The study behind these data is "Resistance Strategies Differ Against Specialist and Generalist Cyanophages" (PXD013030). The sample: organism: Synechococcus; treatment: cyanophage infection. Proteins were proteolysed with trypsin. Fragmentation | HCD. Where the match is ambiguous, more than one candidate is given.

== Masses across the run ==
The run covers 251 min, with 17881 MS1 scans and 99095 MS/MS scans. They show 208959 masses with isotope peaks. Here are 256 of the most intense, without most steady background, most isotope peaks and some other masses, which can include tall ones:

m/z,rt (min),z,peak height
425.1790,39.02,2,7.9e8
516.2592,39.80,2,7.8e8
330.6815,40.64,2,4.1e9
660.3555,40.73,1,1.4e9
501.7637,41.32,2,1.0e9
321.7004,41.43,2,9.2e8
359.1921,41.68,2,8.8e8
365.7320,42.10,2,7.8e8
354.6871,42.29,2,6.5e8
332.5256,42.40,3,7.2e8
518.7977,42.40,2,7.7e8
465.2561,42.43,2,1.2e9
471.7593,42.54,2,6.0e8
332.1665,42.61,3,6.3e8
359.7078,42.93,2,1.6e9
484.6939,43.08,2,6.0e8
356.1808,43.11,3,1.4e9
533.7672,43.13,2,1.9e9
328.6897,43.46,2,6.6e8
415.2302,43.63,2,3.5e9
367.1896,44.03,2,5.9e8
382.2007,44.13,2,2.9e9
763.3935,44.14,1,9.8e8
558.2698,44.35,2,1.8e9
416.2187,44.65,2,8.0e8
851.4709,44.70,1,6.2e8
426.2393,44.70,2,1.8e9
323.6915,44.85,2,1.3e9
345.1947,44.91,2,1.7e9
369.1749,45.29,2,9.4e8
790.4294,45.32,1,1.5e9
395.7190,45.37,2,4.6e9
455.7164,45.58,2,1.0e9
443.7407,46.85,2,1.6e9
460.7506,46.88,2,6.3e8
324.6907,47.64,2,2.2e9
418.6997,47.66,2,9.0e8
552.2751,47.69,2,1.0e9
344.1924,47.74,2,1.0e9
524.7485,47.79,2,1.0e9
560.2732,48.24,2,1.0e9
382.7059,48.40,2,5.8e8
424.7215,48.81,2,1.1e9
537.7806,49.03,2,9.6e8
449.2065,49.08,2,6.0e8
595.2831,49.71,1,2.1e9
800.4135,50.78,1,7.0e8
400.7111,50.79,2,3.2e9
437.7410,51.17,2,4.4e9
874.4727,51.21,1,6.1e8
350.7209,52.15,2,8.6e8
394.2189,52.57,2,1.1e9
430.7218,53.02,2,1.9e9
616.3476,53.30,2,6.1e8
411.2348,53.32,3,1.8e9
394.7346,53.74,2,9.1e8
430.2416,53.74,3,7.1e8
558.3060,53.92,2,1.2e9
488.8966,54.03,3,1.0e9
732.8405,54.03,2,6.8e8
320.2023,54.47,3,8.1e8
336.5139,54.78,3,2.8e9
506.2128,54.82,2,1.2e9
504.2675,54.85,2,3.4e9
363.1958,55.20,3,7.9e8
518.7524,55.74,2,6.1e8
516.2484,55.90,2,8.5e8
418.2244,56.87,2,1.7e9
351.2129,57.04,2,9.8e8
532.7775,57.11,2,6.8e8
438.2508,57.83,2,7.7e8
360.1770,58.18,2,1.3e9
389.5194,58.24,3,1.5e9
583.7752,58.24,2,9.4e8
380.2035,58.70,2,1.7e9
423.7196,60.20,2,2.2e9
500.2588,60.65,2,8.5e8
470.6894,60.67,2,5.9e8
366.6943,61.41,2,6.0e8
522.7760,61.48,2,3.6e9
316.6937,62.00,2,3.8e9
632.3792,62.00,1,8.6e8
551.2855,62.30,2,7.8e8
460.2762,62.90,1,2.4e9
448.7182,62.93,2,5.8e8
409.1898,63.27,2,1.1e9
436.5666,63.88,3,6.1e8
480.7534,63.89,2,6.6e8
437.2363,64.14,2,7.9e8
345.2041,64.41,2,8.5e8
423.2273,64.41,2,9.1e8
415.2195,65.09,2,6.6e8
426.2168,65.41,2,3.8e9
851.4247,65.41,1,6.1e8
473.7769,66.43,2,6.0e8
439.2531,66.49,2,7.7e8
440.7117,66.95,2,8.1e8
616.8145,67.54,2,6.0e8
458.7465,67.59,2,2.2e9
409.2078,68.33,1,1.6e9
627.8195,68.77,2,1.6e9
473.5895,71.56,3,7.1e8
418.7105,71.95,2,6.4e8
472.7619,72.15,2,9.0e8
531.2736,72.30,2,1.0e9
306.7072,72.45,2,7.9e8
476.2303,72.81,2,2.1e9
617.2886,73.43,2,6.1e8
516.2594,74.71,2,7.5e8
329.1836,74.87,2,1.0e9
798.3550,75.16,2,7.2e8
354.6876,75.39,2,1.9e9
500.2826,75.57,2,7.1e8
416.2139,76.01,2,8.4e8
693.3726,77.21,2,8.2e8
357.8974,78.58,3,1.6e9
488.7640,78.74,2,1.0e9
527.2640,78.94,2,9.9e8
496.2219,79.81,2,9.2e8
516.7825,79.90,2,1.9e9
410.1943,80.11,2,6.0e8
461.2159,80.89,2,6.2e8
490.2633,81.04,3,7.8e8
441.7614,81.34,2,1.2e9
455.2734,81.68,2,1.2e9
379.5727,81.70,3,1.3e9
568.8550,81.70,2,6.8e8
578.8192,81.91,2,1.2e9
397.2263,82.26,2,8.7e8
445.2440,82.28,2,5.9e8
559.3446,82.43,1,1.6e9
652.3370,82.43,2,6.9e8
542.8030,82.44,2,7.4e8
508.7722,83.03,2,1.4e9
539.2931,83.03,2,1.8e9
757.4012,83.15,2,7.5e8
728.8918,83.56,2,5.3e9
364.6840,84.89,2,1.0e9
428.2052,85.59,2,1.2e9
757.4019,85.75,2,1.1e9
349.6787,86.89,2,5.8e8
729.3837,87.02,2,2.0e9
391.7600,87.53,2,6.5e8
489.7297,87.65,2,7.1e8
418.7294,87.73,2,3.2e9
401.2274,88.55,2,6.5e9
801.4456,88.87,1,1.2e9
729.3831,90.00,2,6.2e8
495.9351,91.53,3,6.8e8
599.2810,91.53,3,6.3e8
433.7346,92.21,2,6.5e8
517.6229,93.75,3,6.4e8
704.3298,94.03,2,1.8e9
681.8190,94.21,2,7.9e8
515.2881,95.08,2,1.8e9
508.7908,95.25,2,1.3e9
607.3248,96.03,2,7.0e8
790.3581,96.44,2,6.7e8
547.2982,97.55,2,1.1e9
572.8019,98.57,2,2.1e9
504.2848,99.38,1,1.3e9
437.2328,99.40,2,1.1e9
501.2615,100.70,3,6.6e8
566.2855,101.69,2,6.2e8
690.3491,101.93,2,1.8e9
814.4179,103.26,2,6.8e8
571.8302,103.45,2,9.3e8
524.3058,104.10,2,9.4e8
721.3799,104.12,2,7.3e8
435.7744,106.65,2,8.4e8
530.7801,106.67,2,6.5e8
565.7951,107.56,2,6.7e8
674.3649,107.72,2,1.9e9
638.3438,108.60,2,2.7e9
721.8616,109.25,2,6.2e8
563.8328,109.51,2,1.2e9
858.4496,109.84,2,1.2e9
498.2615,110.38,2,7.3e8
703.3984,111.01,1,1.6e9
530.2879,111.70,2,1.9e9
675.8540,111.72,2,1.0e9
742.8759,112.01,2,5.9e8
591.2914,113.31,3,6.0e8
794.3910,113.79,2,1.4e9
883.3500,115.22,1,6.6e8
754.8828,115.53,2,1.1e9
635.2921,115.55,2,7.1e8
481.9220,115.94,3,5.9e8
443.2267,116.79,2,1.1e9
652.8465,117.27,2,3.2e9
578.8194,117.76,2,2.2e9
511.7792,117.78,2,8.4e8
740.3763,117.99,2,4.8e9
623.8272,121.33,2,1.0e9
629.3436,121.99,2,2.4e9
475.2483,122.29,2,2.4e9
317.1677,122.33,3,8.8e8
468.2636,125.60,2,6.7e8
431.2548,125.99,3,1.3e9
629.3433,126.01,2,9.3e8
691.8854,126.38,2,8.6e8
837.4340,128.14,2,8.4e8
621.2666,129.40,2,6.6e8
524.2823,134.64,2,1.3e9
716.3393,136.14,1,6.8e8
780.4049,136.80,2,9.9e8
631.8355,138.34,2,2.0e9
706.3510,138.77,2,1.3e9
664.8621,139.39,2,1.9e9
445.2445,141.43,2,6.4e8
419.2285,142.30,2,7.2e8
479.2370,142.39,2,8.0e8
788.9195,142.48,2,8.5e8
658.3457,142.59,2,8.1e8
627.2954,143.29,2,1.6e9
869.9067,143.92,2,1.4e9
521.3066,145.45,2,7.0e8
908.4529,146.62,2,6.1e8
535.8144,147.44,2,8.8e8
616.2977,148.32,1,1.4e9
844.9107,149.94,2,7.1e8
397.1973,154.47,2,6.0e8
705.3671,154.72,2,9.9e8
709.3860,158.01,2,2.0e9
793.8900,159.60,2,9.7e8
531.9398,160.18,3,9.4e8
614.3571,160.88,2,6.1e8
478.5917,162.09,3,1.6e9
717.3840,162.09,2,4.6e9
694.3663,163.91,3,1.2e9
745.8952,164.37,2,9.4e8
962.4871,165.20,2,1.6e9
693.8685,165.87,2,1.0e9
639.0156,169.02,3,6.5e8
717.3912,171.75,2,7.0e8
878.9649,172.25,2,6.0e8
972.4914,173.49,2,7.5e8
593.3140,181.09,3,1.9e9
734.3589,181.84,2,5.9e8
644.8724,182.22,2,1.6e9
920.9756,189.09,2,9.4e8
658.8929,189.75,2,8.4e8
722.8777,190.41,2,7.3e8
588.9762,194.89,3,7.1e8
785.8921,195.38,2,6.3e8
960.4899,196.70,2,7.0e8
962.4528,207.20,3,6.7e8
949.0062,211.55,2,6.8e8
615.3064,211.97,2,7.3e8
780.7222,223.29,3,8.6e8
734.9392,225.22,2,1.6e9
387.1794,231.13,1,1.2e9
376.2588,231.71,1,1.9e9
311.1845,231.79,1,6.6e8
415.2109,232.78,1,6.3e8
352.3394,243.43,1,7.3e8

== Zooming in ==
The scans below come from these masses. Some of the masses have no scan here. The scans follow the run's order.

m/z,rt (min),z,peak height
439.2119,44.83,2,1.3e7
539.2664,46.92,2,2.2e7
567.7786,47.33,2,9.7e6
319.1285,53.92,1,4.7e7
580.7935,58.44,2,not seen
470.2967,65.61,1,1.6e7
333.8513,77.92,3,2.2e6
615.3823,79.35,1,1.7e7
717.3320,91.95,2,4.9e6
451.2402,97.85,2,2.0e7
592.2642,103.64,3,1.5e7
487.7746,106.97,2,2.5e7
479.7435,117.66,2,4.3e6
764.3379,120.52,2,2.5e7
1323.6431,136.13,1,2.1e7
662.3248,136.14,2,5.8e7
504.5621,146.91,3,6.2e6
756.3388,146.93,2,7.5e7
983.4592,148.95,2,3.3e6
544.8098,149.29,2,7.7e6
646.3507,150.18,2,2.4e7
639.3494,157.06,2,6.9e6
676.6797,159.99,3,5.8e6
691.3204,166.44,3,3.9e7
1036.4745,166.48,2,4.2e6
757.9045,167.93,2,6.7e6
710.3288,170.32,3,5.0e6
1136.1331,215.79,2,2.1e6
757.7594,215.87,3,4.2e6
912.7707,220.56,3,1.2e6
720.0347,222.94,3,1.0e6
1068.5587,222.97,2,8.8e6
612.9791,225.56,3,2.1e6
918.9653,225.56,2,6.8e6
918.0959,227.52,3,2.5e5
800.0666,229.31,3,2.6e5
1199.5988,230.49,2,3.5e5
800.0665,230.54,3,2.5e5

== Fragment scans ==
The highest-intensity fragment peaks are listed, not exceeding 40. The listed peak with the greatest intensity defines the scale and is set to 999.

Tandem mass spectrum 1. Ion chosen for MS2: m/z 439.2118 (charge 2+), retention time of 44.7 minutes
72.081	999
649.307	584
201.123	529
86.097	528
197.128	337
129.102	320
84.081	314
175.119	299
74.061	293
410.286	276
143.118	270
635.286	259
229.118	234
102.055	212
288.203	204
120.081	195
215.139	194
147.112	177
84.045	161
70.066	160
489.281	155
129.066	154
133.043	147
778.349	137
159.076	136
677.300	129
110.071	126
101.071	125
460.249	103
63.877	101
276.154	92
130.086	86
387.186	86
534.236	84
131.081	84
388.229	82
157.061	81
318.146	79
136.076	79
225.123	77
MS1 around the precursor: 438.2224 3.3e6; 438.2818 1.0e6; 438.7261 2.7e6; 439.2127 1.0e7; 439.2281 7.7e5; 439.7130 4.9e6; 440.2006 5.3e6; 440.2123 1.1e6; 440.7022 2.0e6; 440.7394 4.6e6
Matches:
* VEC(cam)TNVR [99%]
Fragment matches: immonium V = 72.081; immonium T = 74.061; immonium E-H2O = 84.045; immonium E = 102.055; immonium C(cam) = 133.043; y1 = 175.119; a2 = 201.123; b2 = 229.118; y3 = 388.229; y4 = 489.281; y5 = 649.307; y6 = 778.349

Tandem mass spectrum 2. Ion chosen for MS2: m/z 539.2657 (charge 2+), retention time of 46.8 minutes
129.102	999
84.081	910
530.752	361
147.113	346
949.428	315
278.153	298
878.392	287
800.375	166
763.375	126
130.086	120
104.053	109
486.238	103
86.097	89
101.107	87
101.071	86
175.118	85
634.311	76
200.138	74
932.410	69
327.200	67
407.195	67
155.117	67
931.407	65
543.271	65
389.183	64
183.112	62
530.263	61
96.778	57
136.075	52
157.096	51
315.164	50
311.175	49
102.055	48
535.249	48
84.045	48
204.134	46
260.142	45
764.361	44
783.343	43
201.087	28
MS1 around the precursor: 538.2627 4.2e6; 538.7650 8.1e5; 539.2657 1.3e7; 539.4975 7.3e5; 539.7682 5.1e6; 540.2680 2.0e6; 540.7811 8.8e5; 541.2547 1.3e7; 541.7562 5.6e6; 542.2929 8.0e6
Matches:
* KADEVQEMK [99%]
Fragment matches: immonium E-H2O = 84.045; immonium K-NH3 = 84.081; immonium Q = 101.071; a1 = 101.107; immonium E = 102.055; immonium M = 104.053; y1-H2O = 129.102; y1-NH3 = 130.086; y1 = 147.113; b2-NH3 = 183.112; b2 = 200.138; y2-H2O = 260.142; y2 = 278.153; b3 = 315.164; y3-H2O = 389.183; y3 = 407.195; precursor-H2O(2+) = 530.263; precursor-NH3(2+) = 530.752; y4 = 535.249; b5 = 543.271; y5 = 634.311; y6 = 763.375; b7-NH3 = 783.343; b7 = 800.375; y7 = 878.392; b8 = 931.407; y8-NH3 = 932.410; y8 = 949.428

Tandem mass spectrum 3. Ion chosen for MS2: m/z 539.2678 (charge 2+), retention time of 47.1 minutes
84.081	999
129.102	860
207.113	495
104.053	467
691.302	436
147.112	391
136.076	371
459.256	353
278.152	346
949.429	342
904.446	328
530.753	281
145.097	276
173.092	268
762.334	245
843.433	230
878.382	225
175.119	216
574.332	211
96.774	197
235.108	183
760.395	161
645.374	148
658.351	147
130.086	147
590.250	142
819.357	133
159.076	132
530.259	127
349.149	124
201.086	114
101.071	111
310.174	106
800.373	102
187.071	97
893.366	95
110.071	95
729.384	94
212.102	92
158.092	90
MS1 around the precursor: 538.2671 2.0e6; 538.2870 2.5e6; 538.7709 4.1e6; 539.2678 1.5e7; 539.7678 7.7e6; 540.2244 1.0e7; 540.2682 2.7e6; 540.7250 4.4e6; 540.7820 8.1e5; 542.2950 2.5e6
Same precursor as scan 2 and at about the same time. Recurring here: scan 2's b7, y1, y2, y7 and y8.
Matches:
* KADEVQEMK [99%]
Fragment matches: immonium K-NH3 = 84.081; immonium Q = 101.071; immonium M = 104.053; y1-H2O = 129.102; y1-NH3 = 130.086; y1 = 147.112; y2 = 278.152; precursor-H2O(2+) = 530.259; precursor-NH3(2+) = 530.753; b7 = 800.373; y7 = 878.382; y8 = 949.429

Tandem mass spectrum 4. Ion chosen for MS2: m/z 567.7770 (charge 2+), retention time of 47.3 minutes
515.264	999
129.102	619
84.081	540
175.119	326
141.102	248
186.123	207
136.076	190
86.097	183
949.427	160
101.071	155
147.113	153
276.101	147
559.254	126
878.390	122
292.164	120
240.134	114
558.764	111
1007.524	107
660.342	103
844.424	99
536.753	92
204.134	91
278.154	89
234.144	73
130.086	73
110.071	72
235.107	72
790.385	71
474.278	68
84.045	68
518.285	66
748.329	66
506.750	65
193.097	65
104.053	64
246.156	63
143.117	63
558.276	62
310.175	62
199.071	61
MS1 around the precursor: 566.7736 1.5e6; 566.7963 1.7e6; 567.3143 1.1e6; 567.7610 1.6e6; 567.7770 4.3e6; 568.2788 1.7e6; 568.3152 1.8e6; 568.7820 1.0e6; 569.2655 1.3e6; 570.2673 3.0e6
Matches:
* K(cam)ADEVQEMK [50%]
* (cam)-KADEVQEMK [40%]
Too few site-determining ions to place the modification firmly.
Fragment matches, assuming the first: immonium E-H2O = 84.045; immonium K-NH3 = 84.081; immonium Q = 101.071; immonium M = 104.053; y1-H2O = 129.102; y1-NH3 = 130.086; y1 = 147.113; b2-NH3 = 240.134; y2 = 278.154; precursor-H2O(2+) = 558.764; precursor-NH3(2+) = 559.254; y7 = 878.390; y8 = 949.427

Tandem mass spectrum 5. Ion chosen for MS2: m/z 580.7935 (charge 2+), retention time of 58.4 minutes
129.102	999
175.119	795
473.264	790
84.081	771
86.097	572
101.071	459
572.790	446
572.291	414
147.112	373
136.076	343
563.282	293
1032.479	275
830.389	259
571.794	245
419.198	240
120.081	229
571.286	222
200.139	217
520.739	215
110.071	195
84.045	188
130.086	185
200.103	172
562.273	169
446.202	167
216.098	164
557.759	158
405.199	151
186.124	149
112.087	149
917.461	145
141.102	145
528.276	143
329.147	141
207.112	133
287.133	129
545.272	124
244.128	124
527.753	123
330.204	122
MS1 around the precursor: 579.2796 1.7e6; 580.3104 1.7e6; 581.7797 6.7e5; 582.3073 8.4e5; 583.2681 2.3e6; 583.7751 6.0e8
Matches:
* KDLEDGDLQK [60%]
Fragment matches: immonium E-H2O = 84.045; immonium K-NH3 = 84.081; immonium L/I = 86.097; immonium Q = 101.071; y1-H2O = 129.102; y1-NH3 = 130.086; y1 = 147.112; b2 = 244.128; precursor-H2O(2+) = 571.794; precursor-NH3(2+) = 572.291; precursor-NH3(2+) isotope = 572.790; y8 = 917.461; y9 = 1032.479

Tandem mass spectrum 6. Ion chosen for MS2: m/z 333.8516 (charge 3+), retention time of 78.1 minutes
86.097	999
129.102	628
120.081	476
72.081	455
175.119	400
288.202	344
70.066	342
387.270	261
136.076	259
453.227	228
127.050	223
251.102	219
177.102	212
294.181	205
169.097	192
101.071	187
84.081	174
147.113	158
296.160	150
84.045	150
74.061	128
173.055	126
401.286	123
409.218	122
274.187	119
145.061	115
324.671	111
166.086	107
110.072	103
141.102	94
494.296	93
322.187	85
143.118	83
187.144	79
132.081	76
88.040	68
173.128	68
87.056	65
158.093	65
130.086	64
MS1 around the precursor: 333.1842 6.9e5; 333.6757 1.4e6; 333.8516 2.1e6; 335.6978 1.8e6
Matches:
* SM(ox)HNLLLR [45%]
Fragment matches: immonium L/I = 86.097; immonium N = 87.056; immonium H = 110.072; y1-NH3 = 158.093; y1 = 175.119; y2 = 288.202; y3 = 401.286

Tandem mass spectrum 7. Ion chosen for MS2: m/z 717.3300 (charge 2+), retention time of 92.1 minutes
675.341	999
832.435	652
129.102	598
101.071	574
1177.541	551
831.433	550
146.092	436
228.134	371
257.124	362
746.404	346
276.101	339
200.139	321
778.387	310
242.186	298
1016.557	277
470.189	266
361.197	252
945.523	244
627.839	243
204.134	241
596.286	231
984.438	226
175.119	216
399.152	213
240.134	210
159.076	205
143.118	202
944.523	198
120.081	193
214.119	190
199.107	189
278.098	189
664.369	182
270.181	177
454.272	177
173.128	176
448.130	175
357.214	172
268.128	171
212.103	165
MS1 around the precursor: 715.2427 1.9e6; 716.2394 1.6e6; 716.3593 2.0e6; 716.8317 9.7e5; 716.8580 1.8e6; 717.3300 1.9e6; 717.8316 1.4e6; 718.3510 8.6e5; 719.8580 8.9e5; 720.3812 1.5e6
Matches:
* (cam)-AQGGGGGNPAMQFGK [35%]
Fragment matches: a1 = 101.071; immonium F = 120.081; y1-H2O = 129.102; y2 = 204.134; b2 = 257.124; y7 = 778.387; y13 = 1177.541

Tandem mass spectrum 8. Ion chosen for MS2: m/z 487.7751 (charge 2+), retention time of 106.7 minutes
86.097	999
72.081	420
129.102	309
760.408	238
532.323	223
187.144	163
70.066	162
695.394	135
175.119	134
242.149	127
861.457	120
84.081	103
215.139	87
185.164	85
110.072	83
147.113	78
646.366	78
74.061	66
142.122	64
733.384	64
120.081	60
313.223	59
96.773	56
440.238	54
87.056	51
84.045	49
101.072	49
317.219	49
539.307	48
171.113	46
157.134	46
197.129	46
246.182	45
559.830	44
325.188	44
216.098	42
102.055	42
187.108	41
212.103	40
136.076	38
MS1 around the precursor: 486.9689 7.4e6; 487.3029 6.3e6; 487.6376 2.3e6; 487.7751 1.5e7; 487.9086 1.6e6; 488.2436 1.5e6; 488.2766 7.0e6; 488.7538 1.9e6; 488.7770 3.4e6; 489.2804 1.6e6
Matches:
* ITNNPIFR [99%]
Fragment matches: immonium P = 70.066; immonium T = 74.061; immonium L/I = 86.097; immonium N = 87.056; immonium F = 120.081; y1 = 175.119; a2 = 187.144; b2-H2O = 197.129; int NP = 212.103; b2 = 215.139; int TN = 216.098; int NPI = 325.188; y4 = 532.323; y5 = 646.366; y6 = 760.408; y7 = 861.457

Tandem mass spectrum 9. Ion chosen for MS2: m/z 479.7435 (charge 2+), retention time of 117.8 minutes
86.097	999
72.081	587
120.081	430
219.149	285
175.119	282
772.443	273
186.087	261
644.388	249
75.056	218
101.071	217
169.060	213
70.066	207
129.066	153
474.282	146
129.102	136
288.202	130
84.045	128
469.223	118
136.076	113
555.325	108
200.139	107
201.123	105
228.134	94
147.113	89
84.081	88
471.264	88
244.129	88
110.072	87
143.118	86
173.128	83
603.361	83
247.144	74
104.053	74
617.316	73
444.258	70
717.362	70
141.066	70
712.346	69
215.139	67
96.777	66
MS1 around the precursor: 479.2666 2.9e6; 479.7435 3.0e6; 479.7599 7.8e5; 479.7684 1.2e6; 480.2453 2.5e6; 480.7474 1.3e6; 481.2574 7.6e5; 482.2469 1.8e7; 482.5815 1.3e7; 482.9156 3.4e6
Matches: not identified

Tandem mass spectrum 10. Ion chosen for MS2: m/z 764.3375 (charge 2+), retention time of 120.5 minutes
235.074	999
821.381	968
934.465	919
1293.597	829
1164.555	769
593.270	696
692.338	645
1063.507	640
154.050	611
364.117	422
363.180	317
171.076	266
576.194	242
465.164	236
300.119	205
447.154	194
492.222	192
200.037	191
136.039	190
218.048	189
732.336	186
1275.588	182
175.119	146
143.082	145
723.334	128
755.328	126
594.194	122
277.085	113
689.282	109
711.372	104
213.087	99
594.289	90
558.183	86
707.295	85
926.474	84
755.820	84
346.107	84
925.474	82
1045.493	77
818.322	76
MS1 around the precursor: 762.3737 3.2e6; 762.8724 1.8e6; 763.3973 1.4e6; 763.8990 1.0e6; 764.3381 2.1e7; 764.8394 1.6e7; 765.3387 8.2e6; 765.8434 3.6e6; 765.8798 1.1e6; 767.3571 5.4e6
Matches:
* SM(ox)ETELEVTEGMR [99%]
Fragment matches: b2-CH4SO = 171.076; y1 = 175.119; b2 = 235.074; int M(ox)E = 277.085; b3-CH4SO = 300.119; b3-H2O = 346.107; y3 = 363.180; b3 = 364.117; b4-H2O = 447.154; b4 = 465.164; y4 = 492.222; b5-H2O = 576.194; y5 = 593.270; b6-H2O = 689.282; y6 = 692.338; b6 = 707.295; precursor-CH4SO(2+) = 732.336; precursor-H2O(2+) = 755.328; precursor-NH3(2+) = 755.820; b7-H2O = 818.322; y7 = 821.381; y8 = 934.465; y9-H2O = 1045.493; y9 = 1063.507; y10 = 1164.555; y11-H2O = 1275.588; y11 = 1293.597

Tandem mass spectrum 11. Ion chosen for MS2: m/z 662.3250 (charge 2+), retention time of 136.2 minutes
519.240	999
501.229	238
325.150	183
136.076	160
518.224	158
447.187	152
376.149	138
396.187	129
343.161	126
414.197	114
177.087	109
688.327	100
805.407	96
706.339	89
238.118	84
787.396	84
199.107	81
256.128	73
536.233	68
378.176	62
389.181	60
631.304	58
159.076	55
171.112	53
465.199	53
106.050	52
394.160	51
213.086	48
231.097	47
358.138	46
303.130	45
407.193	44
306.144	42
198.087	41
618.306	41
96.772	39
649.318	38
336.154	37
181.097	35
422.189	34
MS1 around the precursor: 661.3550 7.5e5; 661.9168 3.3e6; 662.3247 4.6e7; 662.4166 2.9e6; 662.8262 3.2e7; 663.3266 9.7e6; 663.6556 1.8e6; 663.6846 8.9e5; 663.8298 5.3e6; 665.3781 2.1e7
Matches:
* ETYAALGVPTGSAS [99%]
Fragment matches: y1 = 106.050; immonium Y = 136.076; y2-H2O = 159.076; int LG = 171.112; y2 = 177.087; int PT-H2O = 181.097; int PT = 199.107; b2-H2O = 213.086; b2 = 231.097; int PTG-H2O = 238.118; int PTG = 256.128; y4-H2O = 303.130; int YAA = 306.144; int TYA = 336.154; int PTGS = 343.161; b3-H2O = 376.149; b3 = 394.160; int TYAA = 407.193; int PTGSA = 414.197; y5 = 422.189; b4-H2O = 447.187; b4 = 465.199; y6-H2O = 501.229; b5-H2O = 518.224; y6 = 519.240; b5 = 536.233; y7 = 618.306; b6-H2O = 631.304; b6 = 649.318; b7-H2O = 688.327; b7 = 706.339; b8-H2O = 787.396; b8 = 805.407

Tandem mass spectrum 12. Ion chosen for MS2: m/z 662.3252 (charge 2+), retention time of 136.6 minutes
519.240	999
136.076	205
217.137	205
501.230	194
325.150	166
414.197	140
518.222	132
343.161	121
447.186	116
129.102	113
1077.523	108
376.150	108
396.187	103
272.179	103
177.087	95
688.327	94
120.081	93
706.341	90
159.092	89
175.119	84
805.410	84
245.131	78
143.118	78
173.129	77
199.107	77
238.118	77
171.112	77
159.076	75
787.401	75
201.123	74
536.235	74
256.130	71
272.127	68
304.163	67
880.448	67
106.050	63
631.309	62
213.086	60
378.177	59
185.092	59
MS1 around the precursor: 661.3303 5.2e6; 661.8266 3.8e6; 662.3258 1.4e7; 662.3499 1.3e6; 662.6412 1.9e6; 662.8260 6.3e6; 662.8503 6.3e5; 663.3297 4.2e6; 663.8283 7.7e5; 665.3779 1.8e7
Same precursor as scan 11 and at about the same time. Recurring here: scan 11's b5, b7, b8, y1, y2 and y6.
Matches:
* ETYAALGVPTGSAS [90%]
Fragment matches: y1 = 106.050; immonium Y = 136.076; int LG-CO = 143.118; y2-H2O = 159.076; int LG = 171.112; y2 = 177.087; int PT = 199.107; b2-H2O = 213.086; int PTG-H2O = 238.118; int PTG = 256.130; int PTGS = 343.161; b3-H2O = 376.150; int PTGSA = 414.197; b4-H2O = 447.186; y6-H2O = 501.230; b5-H2O = 518.222; y6 = 519.240; b5 = 536.235; b6-H2O = 631.309; b7-H2O = 688.327; b7 = 706.341; b8-H2O = 787.401; b8 = 805.410

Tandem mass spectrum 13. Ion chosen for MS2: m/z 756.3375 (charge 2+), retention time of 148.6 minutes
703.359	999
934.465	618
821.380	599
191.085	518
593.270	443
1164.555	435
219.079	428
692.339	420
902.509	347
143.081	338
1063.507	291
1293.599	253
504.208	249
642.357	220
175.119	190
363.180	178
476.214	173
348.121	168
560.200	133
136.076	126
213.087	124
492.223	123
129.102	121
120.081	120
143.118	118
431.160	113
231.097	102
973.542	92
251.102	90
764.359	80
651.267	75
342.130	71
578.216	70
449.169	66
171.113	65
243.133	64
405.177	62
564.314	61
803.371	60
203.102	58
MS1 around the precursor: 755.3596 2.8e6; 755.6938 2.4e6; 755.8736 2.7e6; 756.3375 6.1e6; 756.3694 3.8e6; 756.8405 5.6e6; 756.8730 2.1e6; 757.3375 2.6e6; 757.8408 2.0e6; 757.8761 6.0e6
Against scan 10, the neutral mass is about 16.00 Da lighter. The peaks in common include that scan's y4, y5, y6, y7, y8, y9, y10 and y11. Moved by the same mass: that scan's b2 to 219.079, b3 to 348.121, b4 to 449.169.
Matches:
* SMETELEVTEGMR [99%]
Fragment matches: y1 = 175.119; a2 = 191.085; int ET-CO = 203.102; int ET-H2O = 213.087; b2 = 219.079; int ET = 231.097; int EL = 243.133; b3 = 348.121; y3 = 363.180; b4-H2O = 431.160; b4 = 449.169; y4 = 492.223; b5-H2O = 560.200; b5 = 578.216; y5 = 593.270; y6 = 692.339; y7-H2O = 803.371; y7 = 821.380; y8 = 934.465; y9 = 1063.507; y10 = 1164.555; y11 = 1293.599

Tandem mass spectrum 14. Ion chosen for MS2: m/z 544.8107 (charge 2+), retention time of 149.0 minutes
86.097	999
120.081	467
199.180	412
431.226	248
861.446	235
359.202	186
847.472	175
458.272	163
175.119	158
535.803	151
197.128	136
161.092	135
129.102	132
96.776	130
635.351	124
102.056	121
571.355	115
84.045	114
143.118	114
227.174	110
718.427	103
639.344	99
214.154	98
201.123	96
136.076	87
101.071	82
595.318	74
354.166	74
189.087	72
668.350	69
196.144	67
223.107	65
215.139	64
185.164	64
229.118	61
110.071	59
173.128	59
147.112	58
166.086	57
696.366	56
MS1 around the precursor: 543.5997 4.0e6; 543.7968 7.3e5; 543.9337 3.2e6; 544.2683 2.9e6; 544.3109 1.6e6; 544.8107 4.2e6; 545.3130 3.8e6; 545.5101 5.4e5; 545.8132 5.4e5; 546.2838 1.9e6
Matches:
* QLEFIVPSR [99%]
Fragment matches: immonium E-H2O = 84.045; immonium L/I = 86.097; a1 = 101.071; immonium E = 102.056; immonium F = 120.081; y1 = 175.119; int VP = 197.128; a2 = 214.154; b3-NH3 = 354.166; y3 = 359.202; y4 = 458.272; precursor-H2O(2+) = 535.803; y5 = 571.355; y6 = 718.427; y7 = 847.472

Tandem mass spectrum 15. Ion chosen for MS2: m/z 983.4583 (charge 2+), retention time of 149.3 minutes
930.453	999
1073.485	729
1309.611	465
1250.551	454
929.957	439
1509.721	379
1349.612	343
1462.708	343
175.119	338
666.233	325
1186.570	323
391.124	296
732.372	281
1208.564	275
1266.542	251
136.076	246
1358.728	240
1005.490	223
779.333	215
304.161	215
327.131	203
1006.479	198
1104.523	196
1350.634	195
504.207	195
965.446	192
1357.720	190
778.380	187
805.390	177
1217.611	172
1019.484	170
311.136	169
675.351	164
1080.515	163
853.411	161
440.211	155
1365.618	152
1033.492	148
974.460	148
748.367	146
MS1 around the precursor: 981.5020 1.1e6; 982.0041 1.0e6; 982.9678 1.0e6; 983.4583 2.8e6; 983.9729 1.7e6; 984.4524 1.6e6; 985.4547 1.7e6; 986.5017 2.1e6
Matches:
* M(ox)DGAILVC(cam)AATDGPMAQTK [90%]
Fragment matches: b4-CH4SO = 327.131; b4 = 391.124; b5-CH4SO = 440.211; b5 = 504.207; y6 = 675.351; y7 = 732.372; precursor-H2O(2+) = 974.460; y10 = 1019.484; y11-NH3 = 1073.485; y12 = 1250.551; y13 = 1349.612; y14 = 1462.708

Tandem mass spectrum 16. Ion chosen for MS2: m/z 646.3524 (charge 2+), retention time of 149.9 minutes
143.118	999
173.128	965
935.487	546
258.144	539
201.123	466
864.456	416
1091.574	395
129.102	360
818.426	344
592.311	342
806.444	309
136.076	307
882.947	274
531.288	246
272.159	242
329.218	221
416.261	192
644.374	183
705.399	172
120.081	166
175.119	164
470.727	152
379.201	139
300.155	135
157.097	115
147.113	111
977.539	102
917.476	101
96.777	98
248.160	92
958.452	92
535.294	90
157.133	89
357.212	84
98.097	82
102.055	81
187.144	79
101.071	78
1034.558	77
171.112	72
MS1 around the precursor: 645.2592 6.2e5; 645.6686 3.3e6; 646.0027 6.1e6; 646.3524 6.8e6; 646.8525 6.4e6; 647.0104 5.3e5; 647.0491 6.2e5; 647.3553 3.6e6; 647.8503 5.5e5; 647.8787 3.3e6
Matches:
* SLGVETLGGVMTK [99%]
Fragment matches: immonium E = 102.055; y1-H2O = 129.102; int LG-CO = 143.118; y1 = 147.113; int GV = 157.097; int LG = 171.112; a2 = 173.128; b2 = 201.123; y2 = 248.160; b3 = 258.144; int TLG = 272.159; a4 = 329.218; b4 = 357.212; y3 = 379.201; y5 = 535.294; y6 = 592.311; y7 = 705.399; y8 = 806.444; y9-H2O = 917.476; y9 = 935.487; y10 = 1034.558; y11 = 1091.574

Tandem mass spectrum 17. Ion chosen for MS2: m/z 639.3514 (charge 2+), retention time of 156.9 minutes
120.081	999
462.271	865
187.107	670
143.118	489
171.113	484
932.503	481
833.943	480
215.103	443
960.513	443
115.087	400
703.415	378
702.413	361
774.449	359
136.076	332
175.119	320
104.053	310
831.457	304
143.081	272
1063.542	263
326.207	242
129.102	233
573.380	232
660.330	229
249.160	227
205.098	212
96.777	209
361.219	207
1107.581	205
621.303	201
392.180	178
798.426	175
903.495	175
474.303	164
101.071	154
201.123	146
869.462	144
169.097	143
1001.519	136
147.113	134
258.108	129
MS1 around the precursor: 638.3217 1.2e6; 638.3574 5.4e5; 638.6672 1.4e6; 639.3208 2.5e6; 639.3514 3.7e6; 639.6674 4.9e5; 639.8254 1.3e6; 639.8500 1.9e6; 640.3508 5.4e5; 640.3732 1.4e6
Matches:
* VAFGEALQPAFK [99%]
Fragment matches: immonium Q = 101.071; immonium F = 120.081; y1-H2O = 129.102; a2 = 143.118; y1 = 147.113; b2 = 171.113; int GEA = 258.108; y4 = 462.271; y6 = 703.415; y7 = 774.449; y8 = 903.495; y9 = 960.513; y10 = 1107.581

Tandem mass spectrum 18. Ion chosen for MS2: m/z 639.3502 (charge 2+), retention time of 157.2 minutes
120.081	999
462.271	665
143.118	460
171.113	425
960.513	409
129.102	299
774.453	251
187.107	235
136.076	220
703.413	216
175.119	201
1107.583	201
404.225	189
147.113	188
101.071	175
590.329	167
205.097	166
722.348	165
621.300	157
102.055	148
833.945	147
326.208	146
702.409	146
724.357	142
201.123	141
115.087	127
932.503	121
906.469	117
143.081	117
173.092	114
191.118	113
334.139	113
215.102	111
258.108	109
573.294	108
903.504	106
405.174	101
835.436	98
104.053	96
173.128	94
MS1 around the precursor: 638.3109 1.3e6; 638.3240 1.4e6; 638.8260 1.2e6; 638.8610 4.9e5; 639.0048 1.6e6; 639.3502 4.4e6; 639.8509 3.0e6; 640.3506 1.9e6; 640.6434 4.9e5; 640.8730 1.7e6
Same precursor as scan 17 and at about the same time. The peaks in common include that scan's b2, y1, y4, y6, y7, y9 and y10.
Matches:
* VAFGEALQPAFK [99%]
Fragment matches: immonium Q = 101.071; immonium E = 102.055; immonium F = 120.081; y1-H2O = 129.102; a2 = 143.118; y1 = 147.113; b2 = 171.113; int FG = 205.097; int GEA = 258.108; int FGE = 334.139; int AFGE = 405.174; y4 = 462.271; y5 = 590.329; y6 = 703.413; y7 = 774.453; y9 = 960.513; y10 = 1107.583

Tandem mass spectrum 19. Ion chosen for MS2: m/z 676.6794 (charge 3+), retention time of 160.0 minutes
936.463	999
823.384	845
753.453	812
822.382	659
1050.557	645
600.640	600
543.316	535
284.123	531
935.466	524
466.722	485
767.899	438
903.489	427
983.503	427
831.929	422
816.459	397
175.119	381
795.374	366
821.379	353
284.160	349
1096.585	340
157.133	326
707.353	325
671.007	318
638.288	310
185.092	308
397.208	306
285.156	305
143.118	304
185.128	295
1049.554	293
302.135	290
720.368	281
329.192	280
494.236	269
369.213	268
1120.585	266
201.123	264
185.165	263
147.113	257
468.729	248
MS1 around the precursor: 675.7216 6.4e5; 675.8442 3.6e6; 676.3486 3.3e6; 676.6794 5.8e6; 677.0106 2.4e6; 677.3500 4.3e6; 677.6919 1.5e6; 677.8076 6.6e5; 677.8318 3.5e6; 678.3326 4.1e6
Matches:
* LDHGAPGFHLDDPLPEGLK [90%]
Fragment matches: y1 = 147.113; a2 = 201.123; int PEG = 284.123; int LPEG = 397.208; b9(2+) = 466.722; b5 = 494.236; y5 = 543.316; y17(3+) = 600.640; b12(2+) = 638.288; precursor-NH3(3+) = 671.007; y7 = 753.453; y14(2+) = 767.899; b8 = 795.374; y16(2+) = 831.929; y9 = 983.503; y10 = 1096.585

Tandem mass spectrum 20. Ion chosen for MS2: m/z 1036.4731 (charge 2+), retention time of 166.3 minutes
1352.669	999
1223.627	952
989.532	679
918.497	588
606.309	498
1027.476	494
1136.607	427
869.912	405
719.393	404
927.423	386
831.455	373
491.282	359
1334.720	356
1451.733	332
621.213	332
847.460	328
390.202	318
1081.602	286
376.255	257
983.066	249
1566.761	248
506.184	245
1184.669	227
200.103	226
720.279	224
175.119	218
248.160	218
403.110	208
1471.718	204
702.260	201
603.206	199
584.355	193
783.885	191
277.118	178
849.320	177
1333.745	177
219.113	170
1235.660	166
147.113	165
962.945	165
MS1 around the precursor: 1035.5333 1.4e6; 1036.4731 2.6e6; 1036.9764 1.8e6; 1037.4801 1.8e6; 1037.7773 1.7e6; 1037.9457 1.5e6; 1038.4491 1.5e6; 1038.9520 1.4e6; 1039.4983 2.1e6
Matches:
* FADGDDVESFAAQIDDKTK [99%]
Fragment matches: y1 = 147.113; int AQ = 200.103; b2 = 219.113; y2 = 248.160; y3 = 376.255; int DGDD = 403.110; y4 = 491.282; b5 = 506.184; b6-H2O = 603.206; y5 = 606.309; b6 = 621.213; y6 = 719.393; b7 = 720.279; y14(2+) = 783.885; b8 = 849.320; y16(2+) = 869.912; y8 = 918.497; y17(2+) = 927.423; y18(2+) = 962.945; y9 = 989.532; precursor-H2O(2+) = 1027.476; y11 = 1223.627; y12 = 1352.669; y13 = 1451.733; y14 = 1566.761

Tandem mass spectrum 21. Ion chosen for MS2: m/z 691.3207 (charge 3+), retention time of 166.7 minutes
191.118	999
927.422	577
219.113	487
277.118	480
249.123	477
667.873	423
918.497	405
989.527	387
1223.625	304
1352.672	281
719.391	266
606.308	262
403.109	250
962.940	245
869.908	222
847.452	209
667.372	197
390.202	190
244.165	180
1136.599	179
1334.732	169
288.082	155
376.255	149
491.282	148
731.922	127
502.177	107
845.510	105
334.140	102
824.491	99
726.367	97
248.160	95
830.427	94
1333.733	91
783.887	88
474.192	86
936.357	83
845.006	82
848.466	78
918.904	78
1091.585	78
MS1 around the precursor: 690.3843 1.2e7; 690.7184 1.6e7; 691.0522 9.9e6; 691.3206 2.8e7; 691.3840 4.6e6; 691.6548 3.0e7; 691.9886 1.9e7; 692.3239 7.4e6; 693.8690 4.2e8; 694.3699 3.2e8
Same neutral mass as scan 20, in a different charge state and at about the same time. Recurring here: that scan's y6, y9, y11, y12, y14(2+), y16(2+), y17(2+) and y18(2+).
Matches:
* FADGDDVESFAAQIDDKTK [99%]
Fragment matches: a2 = 191.118; b2 = 219.113; y2 = 248.160; int DGD = 288.082; b3 = 334.140; y3 = 376.255; int DGDD = 403.109; y4 = 491.282; y5 = 606.308; y6 = 719.391; y13(2+) = 726.367; y14(2+) = 783.887; y7-NH3 = 830.427; y7 = 847.452; y16(2+) = 869.908; y17-NH3(2+) = 918.904; y17(2+) = 927.422; b9 = 936.357; y18(2+) = 962.940; y9 = 989.527; y10 = 1136.599; y11 = 1223.625; y12 = 1352.672

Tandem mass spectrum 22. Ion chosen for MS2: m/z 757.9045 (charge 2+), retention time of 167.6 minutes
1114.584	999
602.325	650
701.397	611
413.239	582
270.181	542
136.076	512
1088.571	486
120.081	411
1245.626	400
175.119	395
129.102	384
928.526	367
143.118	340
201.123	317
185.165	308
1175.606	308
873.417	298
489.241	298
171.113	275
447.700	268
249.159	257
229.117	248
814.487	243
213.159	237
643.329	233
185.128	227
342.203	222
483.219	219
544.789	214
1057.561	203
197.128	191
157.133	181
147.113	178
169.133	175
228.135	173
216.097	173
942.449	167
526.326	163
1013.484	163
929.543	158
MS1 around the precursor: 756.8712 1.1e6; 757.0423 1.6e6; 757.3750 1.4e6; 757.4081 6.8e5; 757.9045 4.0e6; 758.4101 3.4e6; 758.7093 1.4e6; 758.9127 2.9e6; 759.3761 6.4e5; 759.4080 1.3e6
Matches:
* LGVMGENLVLNAER [99%]
Fragment matches: a2 = 143.118; b2 = 171.113; y1 = 175.119; int LV-CO = 185.165; int LV = 213.159; int NL = 228.135; b3 = 270.181; y4 = 489.241; y5 = 602.325; y6 = 701.397; y8 = 928.526; y9 = 1057.561; y10 = 1114.584; y11 = 1245.626

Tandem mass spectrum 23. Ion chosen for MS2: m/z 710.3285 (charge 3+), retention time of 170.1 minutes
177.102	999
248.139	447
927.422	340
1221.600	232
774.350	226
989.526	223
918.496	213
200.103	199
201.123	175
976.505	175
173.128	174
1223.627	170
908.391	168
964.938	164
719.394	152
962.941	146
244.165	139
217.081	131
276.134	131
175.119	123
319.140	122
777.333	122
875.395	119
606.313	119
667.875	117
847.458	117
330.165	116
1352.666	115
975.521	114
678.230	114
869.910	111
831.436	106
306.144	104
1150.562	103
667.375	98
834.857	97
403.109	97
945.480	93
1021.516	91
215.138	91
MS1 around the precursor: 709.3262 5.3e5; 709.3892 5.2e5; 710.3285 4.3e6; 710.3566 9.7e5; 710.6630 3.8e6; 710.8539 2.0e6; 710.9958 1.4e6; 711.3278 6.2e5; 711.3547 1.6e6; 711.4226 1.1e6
Relative to scan 21, this peptide measures about 57.02 Da heavier. Shared peaks include scan 21's y6, y7, y9, y11, y12, y16(2+), y17(2+) and y18(2+). Shifted by that mass: that scan's b2 to 276.134.
Matches:
* (cam)-FADGDDVESFAAQIDDKTK [85%]
Fragment matches: a1 = 177.102; int AQ = 200.103; int ES = 217.081; a2 = 248.139; b2 = 276.134; int SFA = 306.144; int DGDD = 403.109; y5 = 606.313; b6 = 678.230; y6 = 719.394; y7 = 847.458; y16(2+) = 869.910; y8 = 918.496; y17(2+) = 927.422; y18(2+) = 962.941; y9 = 989.526; y11 = 1223.627; y12 = 1352.666

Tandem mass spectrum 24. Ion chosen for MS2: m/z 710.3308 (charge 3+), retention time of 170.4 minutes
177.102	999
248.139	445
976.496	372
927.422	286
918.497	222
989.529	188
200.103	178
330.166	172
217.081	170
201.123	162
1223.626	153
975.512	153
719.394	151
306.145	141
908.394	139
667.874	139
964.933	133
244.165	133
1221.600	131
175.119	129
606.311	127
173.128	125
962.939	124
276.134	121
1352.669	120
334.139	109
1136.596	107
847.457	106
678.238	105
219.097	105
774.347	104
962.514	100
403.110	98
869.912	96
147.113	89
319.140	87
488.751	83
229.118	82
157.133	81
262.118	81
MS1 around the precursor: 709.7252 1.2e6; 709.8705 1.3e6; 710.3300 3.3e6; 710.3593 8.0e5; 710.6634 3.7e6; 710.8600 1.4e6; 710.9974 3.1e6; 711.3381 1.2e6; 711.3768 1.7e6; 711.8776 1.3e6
The same precursor as scan 23 and at about the same time. The peaks in common include scan 23's y7, y8, y9, y11, y12, y16(2+), y17(2+) and y18(2+).
Matches:
* (cam)-FADGDDVESFAAQIDDKTK [85%]
Fragment matches: y1 = 147.113; a1 = 177.102; int AQ = 200.103; int VE-CO = 201.123; int ES = 217.081; int VE = 229.118; a2 = 248.139; b2 = 276.134; int SFA = 306.145; int DGDD = 403.110; y5 = 606.311; b6 = 678.238; y6 = 719.394; y7 = 847.457; y16(2+) = 869.912; y8 = 918.497; y17(2+) = 927.422; y18(2+) = 962.939; y9 = 989.529; y10 = 1136.596; y11 = 1223.626; y12 = 1352.669

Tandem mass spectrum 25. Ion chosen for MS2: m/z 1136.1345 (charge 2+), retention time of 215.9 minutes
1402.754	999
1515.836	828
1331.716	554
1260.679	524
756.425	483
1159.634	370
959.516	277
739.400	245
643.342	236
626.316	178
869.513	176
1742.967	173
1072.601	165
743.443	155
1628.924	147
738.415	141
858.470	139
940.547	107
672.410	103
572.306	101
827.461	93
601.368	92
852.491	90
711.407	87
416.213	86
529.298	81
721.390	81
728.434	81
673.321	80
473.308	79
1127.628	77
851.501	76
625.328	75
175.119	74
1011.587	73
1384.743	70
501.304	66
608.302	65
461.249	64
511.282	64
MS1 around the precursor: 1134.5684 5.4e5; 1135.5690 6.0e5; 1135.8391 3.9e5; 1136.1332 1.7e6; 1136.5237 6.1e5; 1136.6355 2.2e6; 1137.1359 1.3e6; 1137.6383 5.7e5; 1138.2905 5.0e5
Matches:
* LASSGLNIIAATSLTDAAQQVVK [99%]
Fragment matches: b5 = 416.213; y4 = 473.308; a6 = 501.304; b6 = 529.298; y5 = 601.368; b7-H2O = 625.328; b7-NH3 = 626.316; b7 = 643.342; y6 = 672.410; a8 = 728.434; b8-H2O = 738.415; b8-NH3 = 739.400; y7 = 743.443; b8 = 756.425; b9-H2O = 851.501; b9-NH3 = 852.491; y8 = 858.470; b9 = 869.513; b10 = 940.547; y9 = 959.516; b11 = 1011.587; y10 = 1072.601; precursor-NH3(2+) = 1127.628; y11 = 1159.634; y12 = 1260.679; y13 = 1331.716; y14-H2O = 1384.743; y14 = 1402.754; y15 = 1515.836; y16 = 1628.924; y17 = 1742.967

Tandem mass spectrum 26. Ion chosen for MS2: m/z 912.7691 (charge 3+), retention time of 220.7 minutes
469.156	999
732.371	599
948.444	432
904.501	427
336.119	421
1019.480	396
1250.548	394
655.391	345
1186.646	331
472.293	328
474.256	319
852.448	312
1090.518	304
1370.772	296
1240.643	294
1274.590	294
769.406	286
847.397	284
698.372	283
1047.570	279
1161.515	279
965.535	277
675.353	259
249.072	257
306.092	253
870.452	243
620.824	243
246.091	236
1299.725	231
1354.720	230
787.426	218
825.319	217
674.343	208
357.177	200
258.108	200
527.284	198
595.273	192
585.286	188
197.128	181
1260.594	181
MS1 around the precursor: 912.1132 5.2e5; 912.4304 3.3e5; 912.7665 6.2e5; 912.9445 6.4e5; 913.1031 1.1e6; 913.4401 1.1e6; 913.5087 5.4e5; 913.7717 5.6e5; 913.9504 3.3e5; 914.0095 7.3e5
Against scan 15, this peptide measures about 770.38 Da heavier. Shared peaks include scan 15's y6, y7, y10 and y12. Moved by the same mass: scan 15's b5 to 1274.590 (b13 here).
Matches:
* NMITGAAQMDGAILVC(cam)AATDGPMAQTK [90%]
Fragment matches: b2 = 246.091; int DGAI = 357.177; y6 = 675.353; y7 = 732.371; y8 = 847.397; y9 = 948.444; y10 = 1019.480; y11 = 1090.518; y12 = 1250.548; b13 = 1274.590

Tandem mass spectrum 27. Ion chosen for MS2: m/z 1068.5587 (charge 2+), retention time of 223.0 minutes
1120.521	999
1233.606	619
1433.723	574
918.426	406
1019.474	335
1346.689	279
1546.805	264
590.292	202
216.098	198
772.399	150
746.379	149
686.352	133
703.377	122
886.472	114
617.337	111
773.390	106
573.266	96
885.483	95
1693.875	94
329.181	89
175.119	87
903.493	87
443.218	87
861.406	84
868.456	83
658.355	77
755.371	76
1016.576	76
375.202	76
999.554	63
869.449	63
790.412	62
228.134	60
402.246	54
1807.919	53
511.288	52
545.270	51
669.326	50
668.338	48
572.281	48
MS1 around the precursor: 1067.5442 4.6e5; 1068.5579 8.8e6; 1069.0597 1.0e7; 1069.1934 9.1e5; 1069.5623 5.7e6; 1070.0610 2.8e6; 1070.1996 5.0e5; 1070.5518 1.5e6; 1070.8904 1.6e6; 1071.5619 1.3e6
Matches:
* TNLNFLSLITTGDESQNIR [90%]
Fragment matches: y1 = 175.119; b2 = 216.098; int NL = 228.134; b3 = 329.181; int LNF = 375.202; y3 = 402.246; b5-H2O = 572.281; b5-NH3 = 573.266; b5 = 590.292; y5 = 617.337; b6-NH3 = 686.352; b6 = 703.377; y6 = 746.379; b7-H2O = 772.399; b7 = 790.412; y7 = 861.406; b8-H2O = 885.483; b8-NH3 = 886.472; b8 = 903.493; y8 = 918.426; b9-NH3 = 999.554; b9 = 1016.576; y9 = 1019.474; y10 = 1120.521; y11 = 1233.606; y12 = 1346.689; y13 = 1433.723; y14 = 1546.805; y15 = 1693.875; y16 = 1807.919

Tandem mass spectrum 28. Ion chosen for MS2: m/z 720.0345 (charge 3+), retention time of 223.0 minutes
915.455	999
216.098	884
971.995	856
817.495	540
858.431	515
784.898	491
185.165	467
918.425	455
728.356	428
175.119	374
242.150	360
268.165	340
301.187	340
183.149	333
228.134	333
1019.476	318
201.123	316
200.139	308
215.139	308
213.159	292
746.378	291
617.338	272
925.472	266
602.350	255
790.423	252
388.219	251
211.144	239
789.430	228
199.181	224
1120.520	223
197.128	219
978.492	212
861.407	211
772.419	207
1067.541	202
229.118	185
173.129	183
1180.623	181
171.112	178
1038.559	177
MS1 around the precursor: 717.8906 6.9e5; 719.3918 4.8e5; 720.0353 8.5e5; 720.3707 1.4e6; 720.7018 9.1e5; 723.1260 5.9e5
Matches: not identified

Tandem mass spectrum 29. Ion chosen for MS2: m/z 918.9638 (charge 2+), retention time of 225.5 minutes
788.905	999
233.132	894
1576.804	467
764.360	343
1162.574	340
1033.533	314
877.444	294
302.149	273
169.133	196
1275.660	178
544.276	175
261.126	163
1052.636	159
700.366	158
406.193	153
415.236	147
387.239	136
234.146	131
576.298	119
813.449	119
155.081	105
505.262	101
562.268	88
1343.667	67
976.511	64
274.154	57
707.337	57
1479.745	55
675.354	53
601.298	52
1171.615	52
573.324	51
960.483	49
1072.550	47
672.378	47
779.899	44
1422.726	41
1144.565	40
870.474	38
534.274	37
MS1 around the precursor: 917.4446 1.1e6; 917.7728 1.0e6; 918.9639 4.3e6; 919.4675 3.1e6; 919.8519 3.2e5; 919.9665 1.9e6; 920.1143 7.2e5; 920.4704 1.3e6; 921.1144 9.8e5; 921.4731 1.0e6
Matches:
* M(ox)IPGFIEGVIGMAVGDSK [99%]
Fragment matches: int PG = 155.081; a2 = 233.132; y2 = 234.146; b2 = 261.126; int PGF = 302.149; y4 = 406.193; int IPGF = 415.236; y5 = 505.262; a5 = 534.274; int PGFIE = 544.276; b5 = 562.268; y6 = 576.298; int PGFIEG = 601.298; b6 = 675.354; y7 = 707.337; y8 = 764.360; y16-H2O(2+) = 779.899; y16(2+) = 788.905; y9 = 877.444; b9 = 960.483; y10 = 976.511; y11 = 1033.533; y12-H2O = 1144.565; y12 = 1162.574; y13 = 1275.660; y14 = 1422.726; y15 = 1479.745; y16 = 1576.804

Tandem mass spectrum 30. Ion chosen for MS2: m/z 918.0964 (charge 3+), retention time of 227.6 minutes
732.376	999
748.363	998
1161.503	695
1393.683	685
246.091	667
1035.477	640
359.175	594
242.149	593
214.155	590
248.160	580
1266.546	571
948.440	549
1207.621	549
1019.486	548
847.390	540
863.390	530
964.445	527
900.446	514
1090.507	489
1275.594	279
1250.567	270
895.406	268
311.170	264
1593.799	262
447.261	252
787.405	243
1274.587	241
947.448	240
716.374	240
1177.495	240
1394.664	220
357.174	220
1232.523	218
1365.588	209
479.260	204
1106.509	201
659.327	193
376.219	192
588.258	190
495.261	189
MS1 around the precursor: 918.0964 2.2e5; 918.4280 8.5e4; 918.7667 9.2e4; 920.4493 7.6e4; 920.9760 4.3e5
Compared with scan 26, the neutral mass is about 15.98 Da heavier. The peaks in common include that scan's b2 and b13. Moved by the same mass: that scan's y7 to 748.363, y8 to 863.390, y9 to 964.445, y10 to 1035.477, y11 to 1106.509.
Matches:
* NMITGAAQMDGAILVC(cam)AATDGPM(ox)AQTK [99%]
Fragment matches: int GAI = 242.149; b2 = 246.091; y2 = 248.160; int DGAI = 357.174; b3 = 359.175; y3 = 376.219; y4 = 447.261; y7 = 748.363; y8 = 863.390; y9-CH4SO = 900.446; y9 = 964.445; y10 = 1035.477; y11 = 1106.509; b12 = 1161.503; y12 = 1266.546; b13 = 1274.587; b13 isotope = 1275.594

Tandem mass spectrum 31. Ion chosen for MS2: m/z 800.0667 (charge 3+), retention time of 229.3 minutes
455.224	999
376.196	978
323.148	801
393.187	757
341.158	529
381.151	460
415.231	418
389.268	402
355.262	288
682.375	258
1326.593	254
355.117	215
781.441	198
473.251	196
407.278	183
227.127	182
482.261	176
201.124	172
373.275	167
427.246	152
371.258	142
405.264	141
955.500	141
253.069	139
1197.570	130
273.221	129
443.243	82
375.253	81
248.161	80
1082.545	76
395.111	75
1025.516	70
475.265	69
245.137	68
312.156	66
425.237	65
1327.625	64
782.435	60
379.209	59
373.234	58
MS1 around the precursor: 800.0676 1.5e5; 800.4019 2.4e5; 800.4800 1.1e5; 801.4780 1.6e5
Matches:
* EVTLTLTNTVEDGDEVTVAYTK [90%]
Fragment matches: a2 = 201.124; y2 = 248.161; b3-H2O = 312.156; b4-H2O = 425.237; b4 = 443.243; y4 = 482.261; y6 = 682.375; y7 = 781.441; b9-H2O = 955.500; y9 = 1025.516; y10 = 1082.545; y11 = 1197.570; y12 = 1326.593

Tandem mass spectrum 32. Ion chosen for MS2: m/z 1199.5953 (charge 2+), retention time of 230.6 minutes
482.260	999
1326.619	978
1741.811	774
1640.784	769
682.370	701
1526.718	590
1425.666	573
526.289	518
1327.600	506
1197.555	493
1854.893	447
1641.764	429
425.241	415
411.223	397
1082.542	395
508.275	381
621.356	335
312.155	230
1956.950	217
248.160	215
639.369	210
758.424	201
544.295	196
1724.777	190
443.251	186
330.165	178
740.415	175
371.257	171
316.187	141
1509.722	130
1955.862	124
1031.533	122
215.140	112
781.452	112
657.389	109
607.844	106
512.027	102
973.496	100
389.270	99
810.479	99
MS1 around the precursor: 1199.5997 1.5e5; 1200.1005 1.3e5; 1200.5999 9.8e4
Same neutral mass as scan 31, in a different charge state. The peaks in common include that scan's b4, y2, y4, y6, y7, y10, y11 and y12.
Matches:
* EVTLTLTNTVEDGDEVTVAYTK [99%]
Fragment matches: int TL = 215.140; y2 = 248.160; b3-H2O = 312.155; int TLT = 316.187; b3 = 330.165; y3 = 411.223; b4-H2O = 425.241; b4 = 443.251; y4 = 482.260; b5-H2O = 526.289; b5 = 544.295; b6-H2O = 639.369; b6 = 657.389; y6 = 682.370; b7-H2O = 740.415; b7 = 758.424; y7 = 781.452; y10 = 1082.542; y11 = 1197.555; y12 = 1326.619; y13 = 1425.666; y14-NH3 = 1509.722; y14 = 1526.718; y15 = 1640.784; y16-NH3 = 1724.777; y16 = 1741.811; y17 = 1854.893

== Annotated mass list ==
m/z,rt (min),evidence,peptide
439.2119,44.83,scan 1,VEC(cam)TNVR
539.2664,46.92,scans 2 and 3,KADEVQEMK
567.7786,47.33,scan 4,K(cam)ADEVQEMK (site uncertain)
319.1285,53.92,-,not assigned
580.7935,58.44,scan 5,KDLEDGDLQK (uncertain)
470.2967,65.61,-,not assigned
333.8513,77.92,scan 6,SM(ox)HNLLLR (only a guess)
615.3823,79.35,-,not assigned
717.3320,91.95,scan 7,(cam)-AQGGGGGNPAMQFGK (only a guess)
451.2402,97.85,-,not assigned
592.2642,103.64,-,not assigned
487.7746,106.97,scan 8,ITNNPIFR
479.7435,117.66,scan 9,not assigned
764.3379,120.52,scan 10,SM(ox)ETELEVTEGMR
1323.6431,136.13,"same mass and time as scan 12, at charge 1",ETYAALGVPTGSAS
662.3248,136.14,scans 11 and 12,ETYAALGVPTGSAS
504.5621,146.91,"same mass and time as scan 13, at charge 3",SMETELEVTEGMR
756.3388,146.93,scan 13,SMETELEVTEGMR
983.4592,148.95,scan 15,M(ox)DGAILVC(cam)AATDGPMAQTK
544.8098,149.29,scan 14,QLEFIVPSR
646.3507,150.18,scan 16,SLGVETLGGVMTK
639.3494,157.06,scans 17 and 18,VAFGEALQPAFK
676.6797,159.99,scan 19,LDHGAPGFHLDDPLPEGLK
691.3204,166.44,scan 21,FADGDDVESFAAQIDDKTK
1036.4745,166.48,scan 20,FADGDDVESFAAQIDDKTK
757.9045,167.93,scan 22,LGVMGENLVLNAER
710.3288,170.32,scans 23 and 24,(cam)-FADGDDVESFAAQIDDKTK
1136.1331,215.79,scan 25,LASSGLNIIAATSLTDAAQQVVK
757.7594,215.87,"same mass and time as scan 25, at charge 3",LASSGLNIIAATSLTDAAQQVVK
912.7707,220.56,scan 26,NMITGAAQMDGAILVC(cam)AATDGPMAQTK
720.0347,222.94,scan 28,not assigned
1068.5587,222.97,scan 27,TNLNFLSLITTGDESQNIR
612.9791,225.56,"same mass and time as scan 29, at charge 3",M(ox)IPGFIEGVIGMAVGDSK
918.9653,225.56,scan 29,M(ox)IPGFIEGVIGMAVGDSK
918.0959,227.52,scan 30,NMITGAAQMDGAILVC(cam)AATDGPM(ox)AQTK
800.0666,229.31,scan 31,EVTLTLTNTVEDGDEVTVAYTK
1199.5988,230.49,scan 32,EVTLTLTNTVEDGDEVTVAYTK
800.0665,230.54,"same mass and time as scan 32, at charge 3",EVTLTLTNTVEDGDEVTVAYTK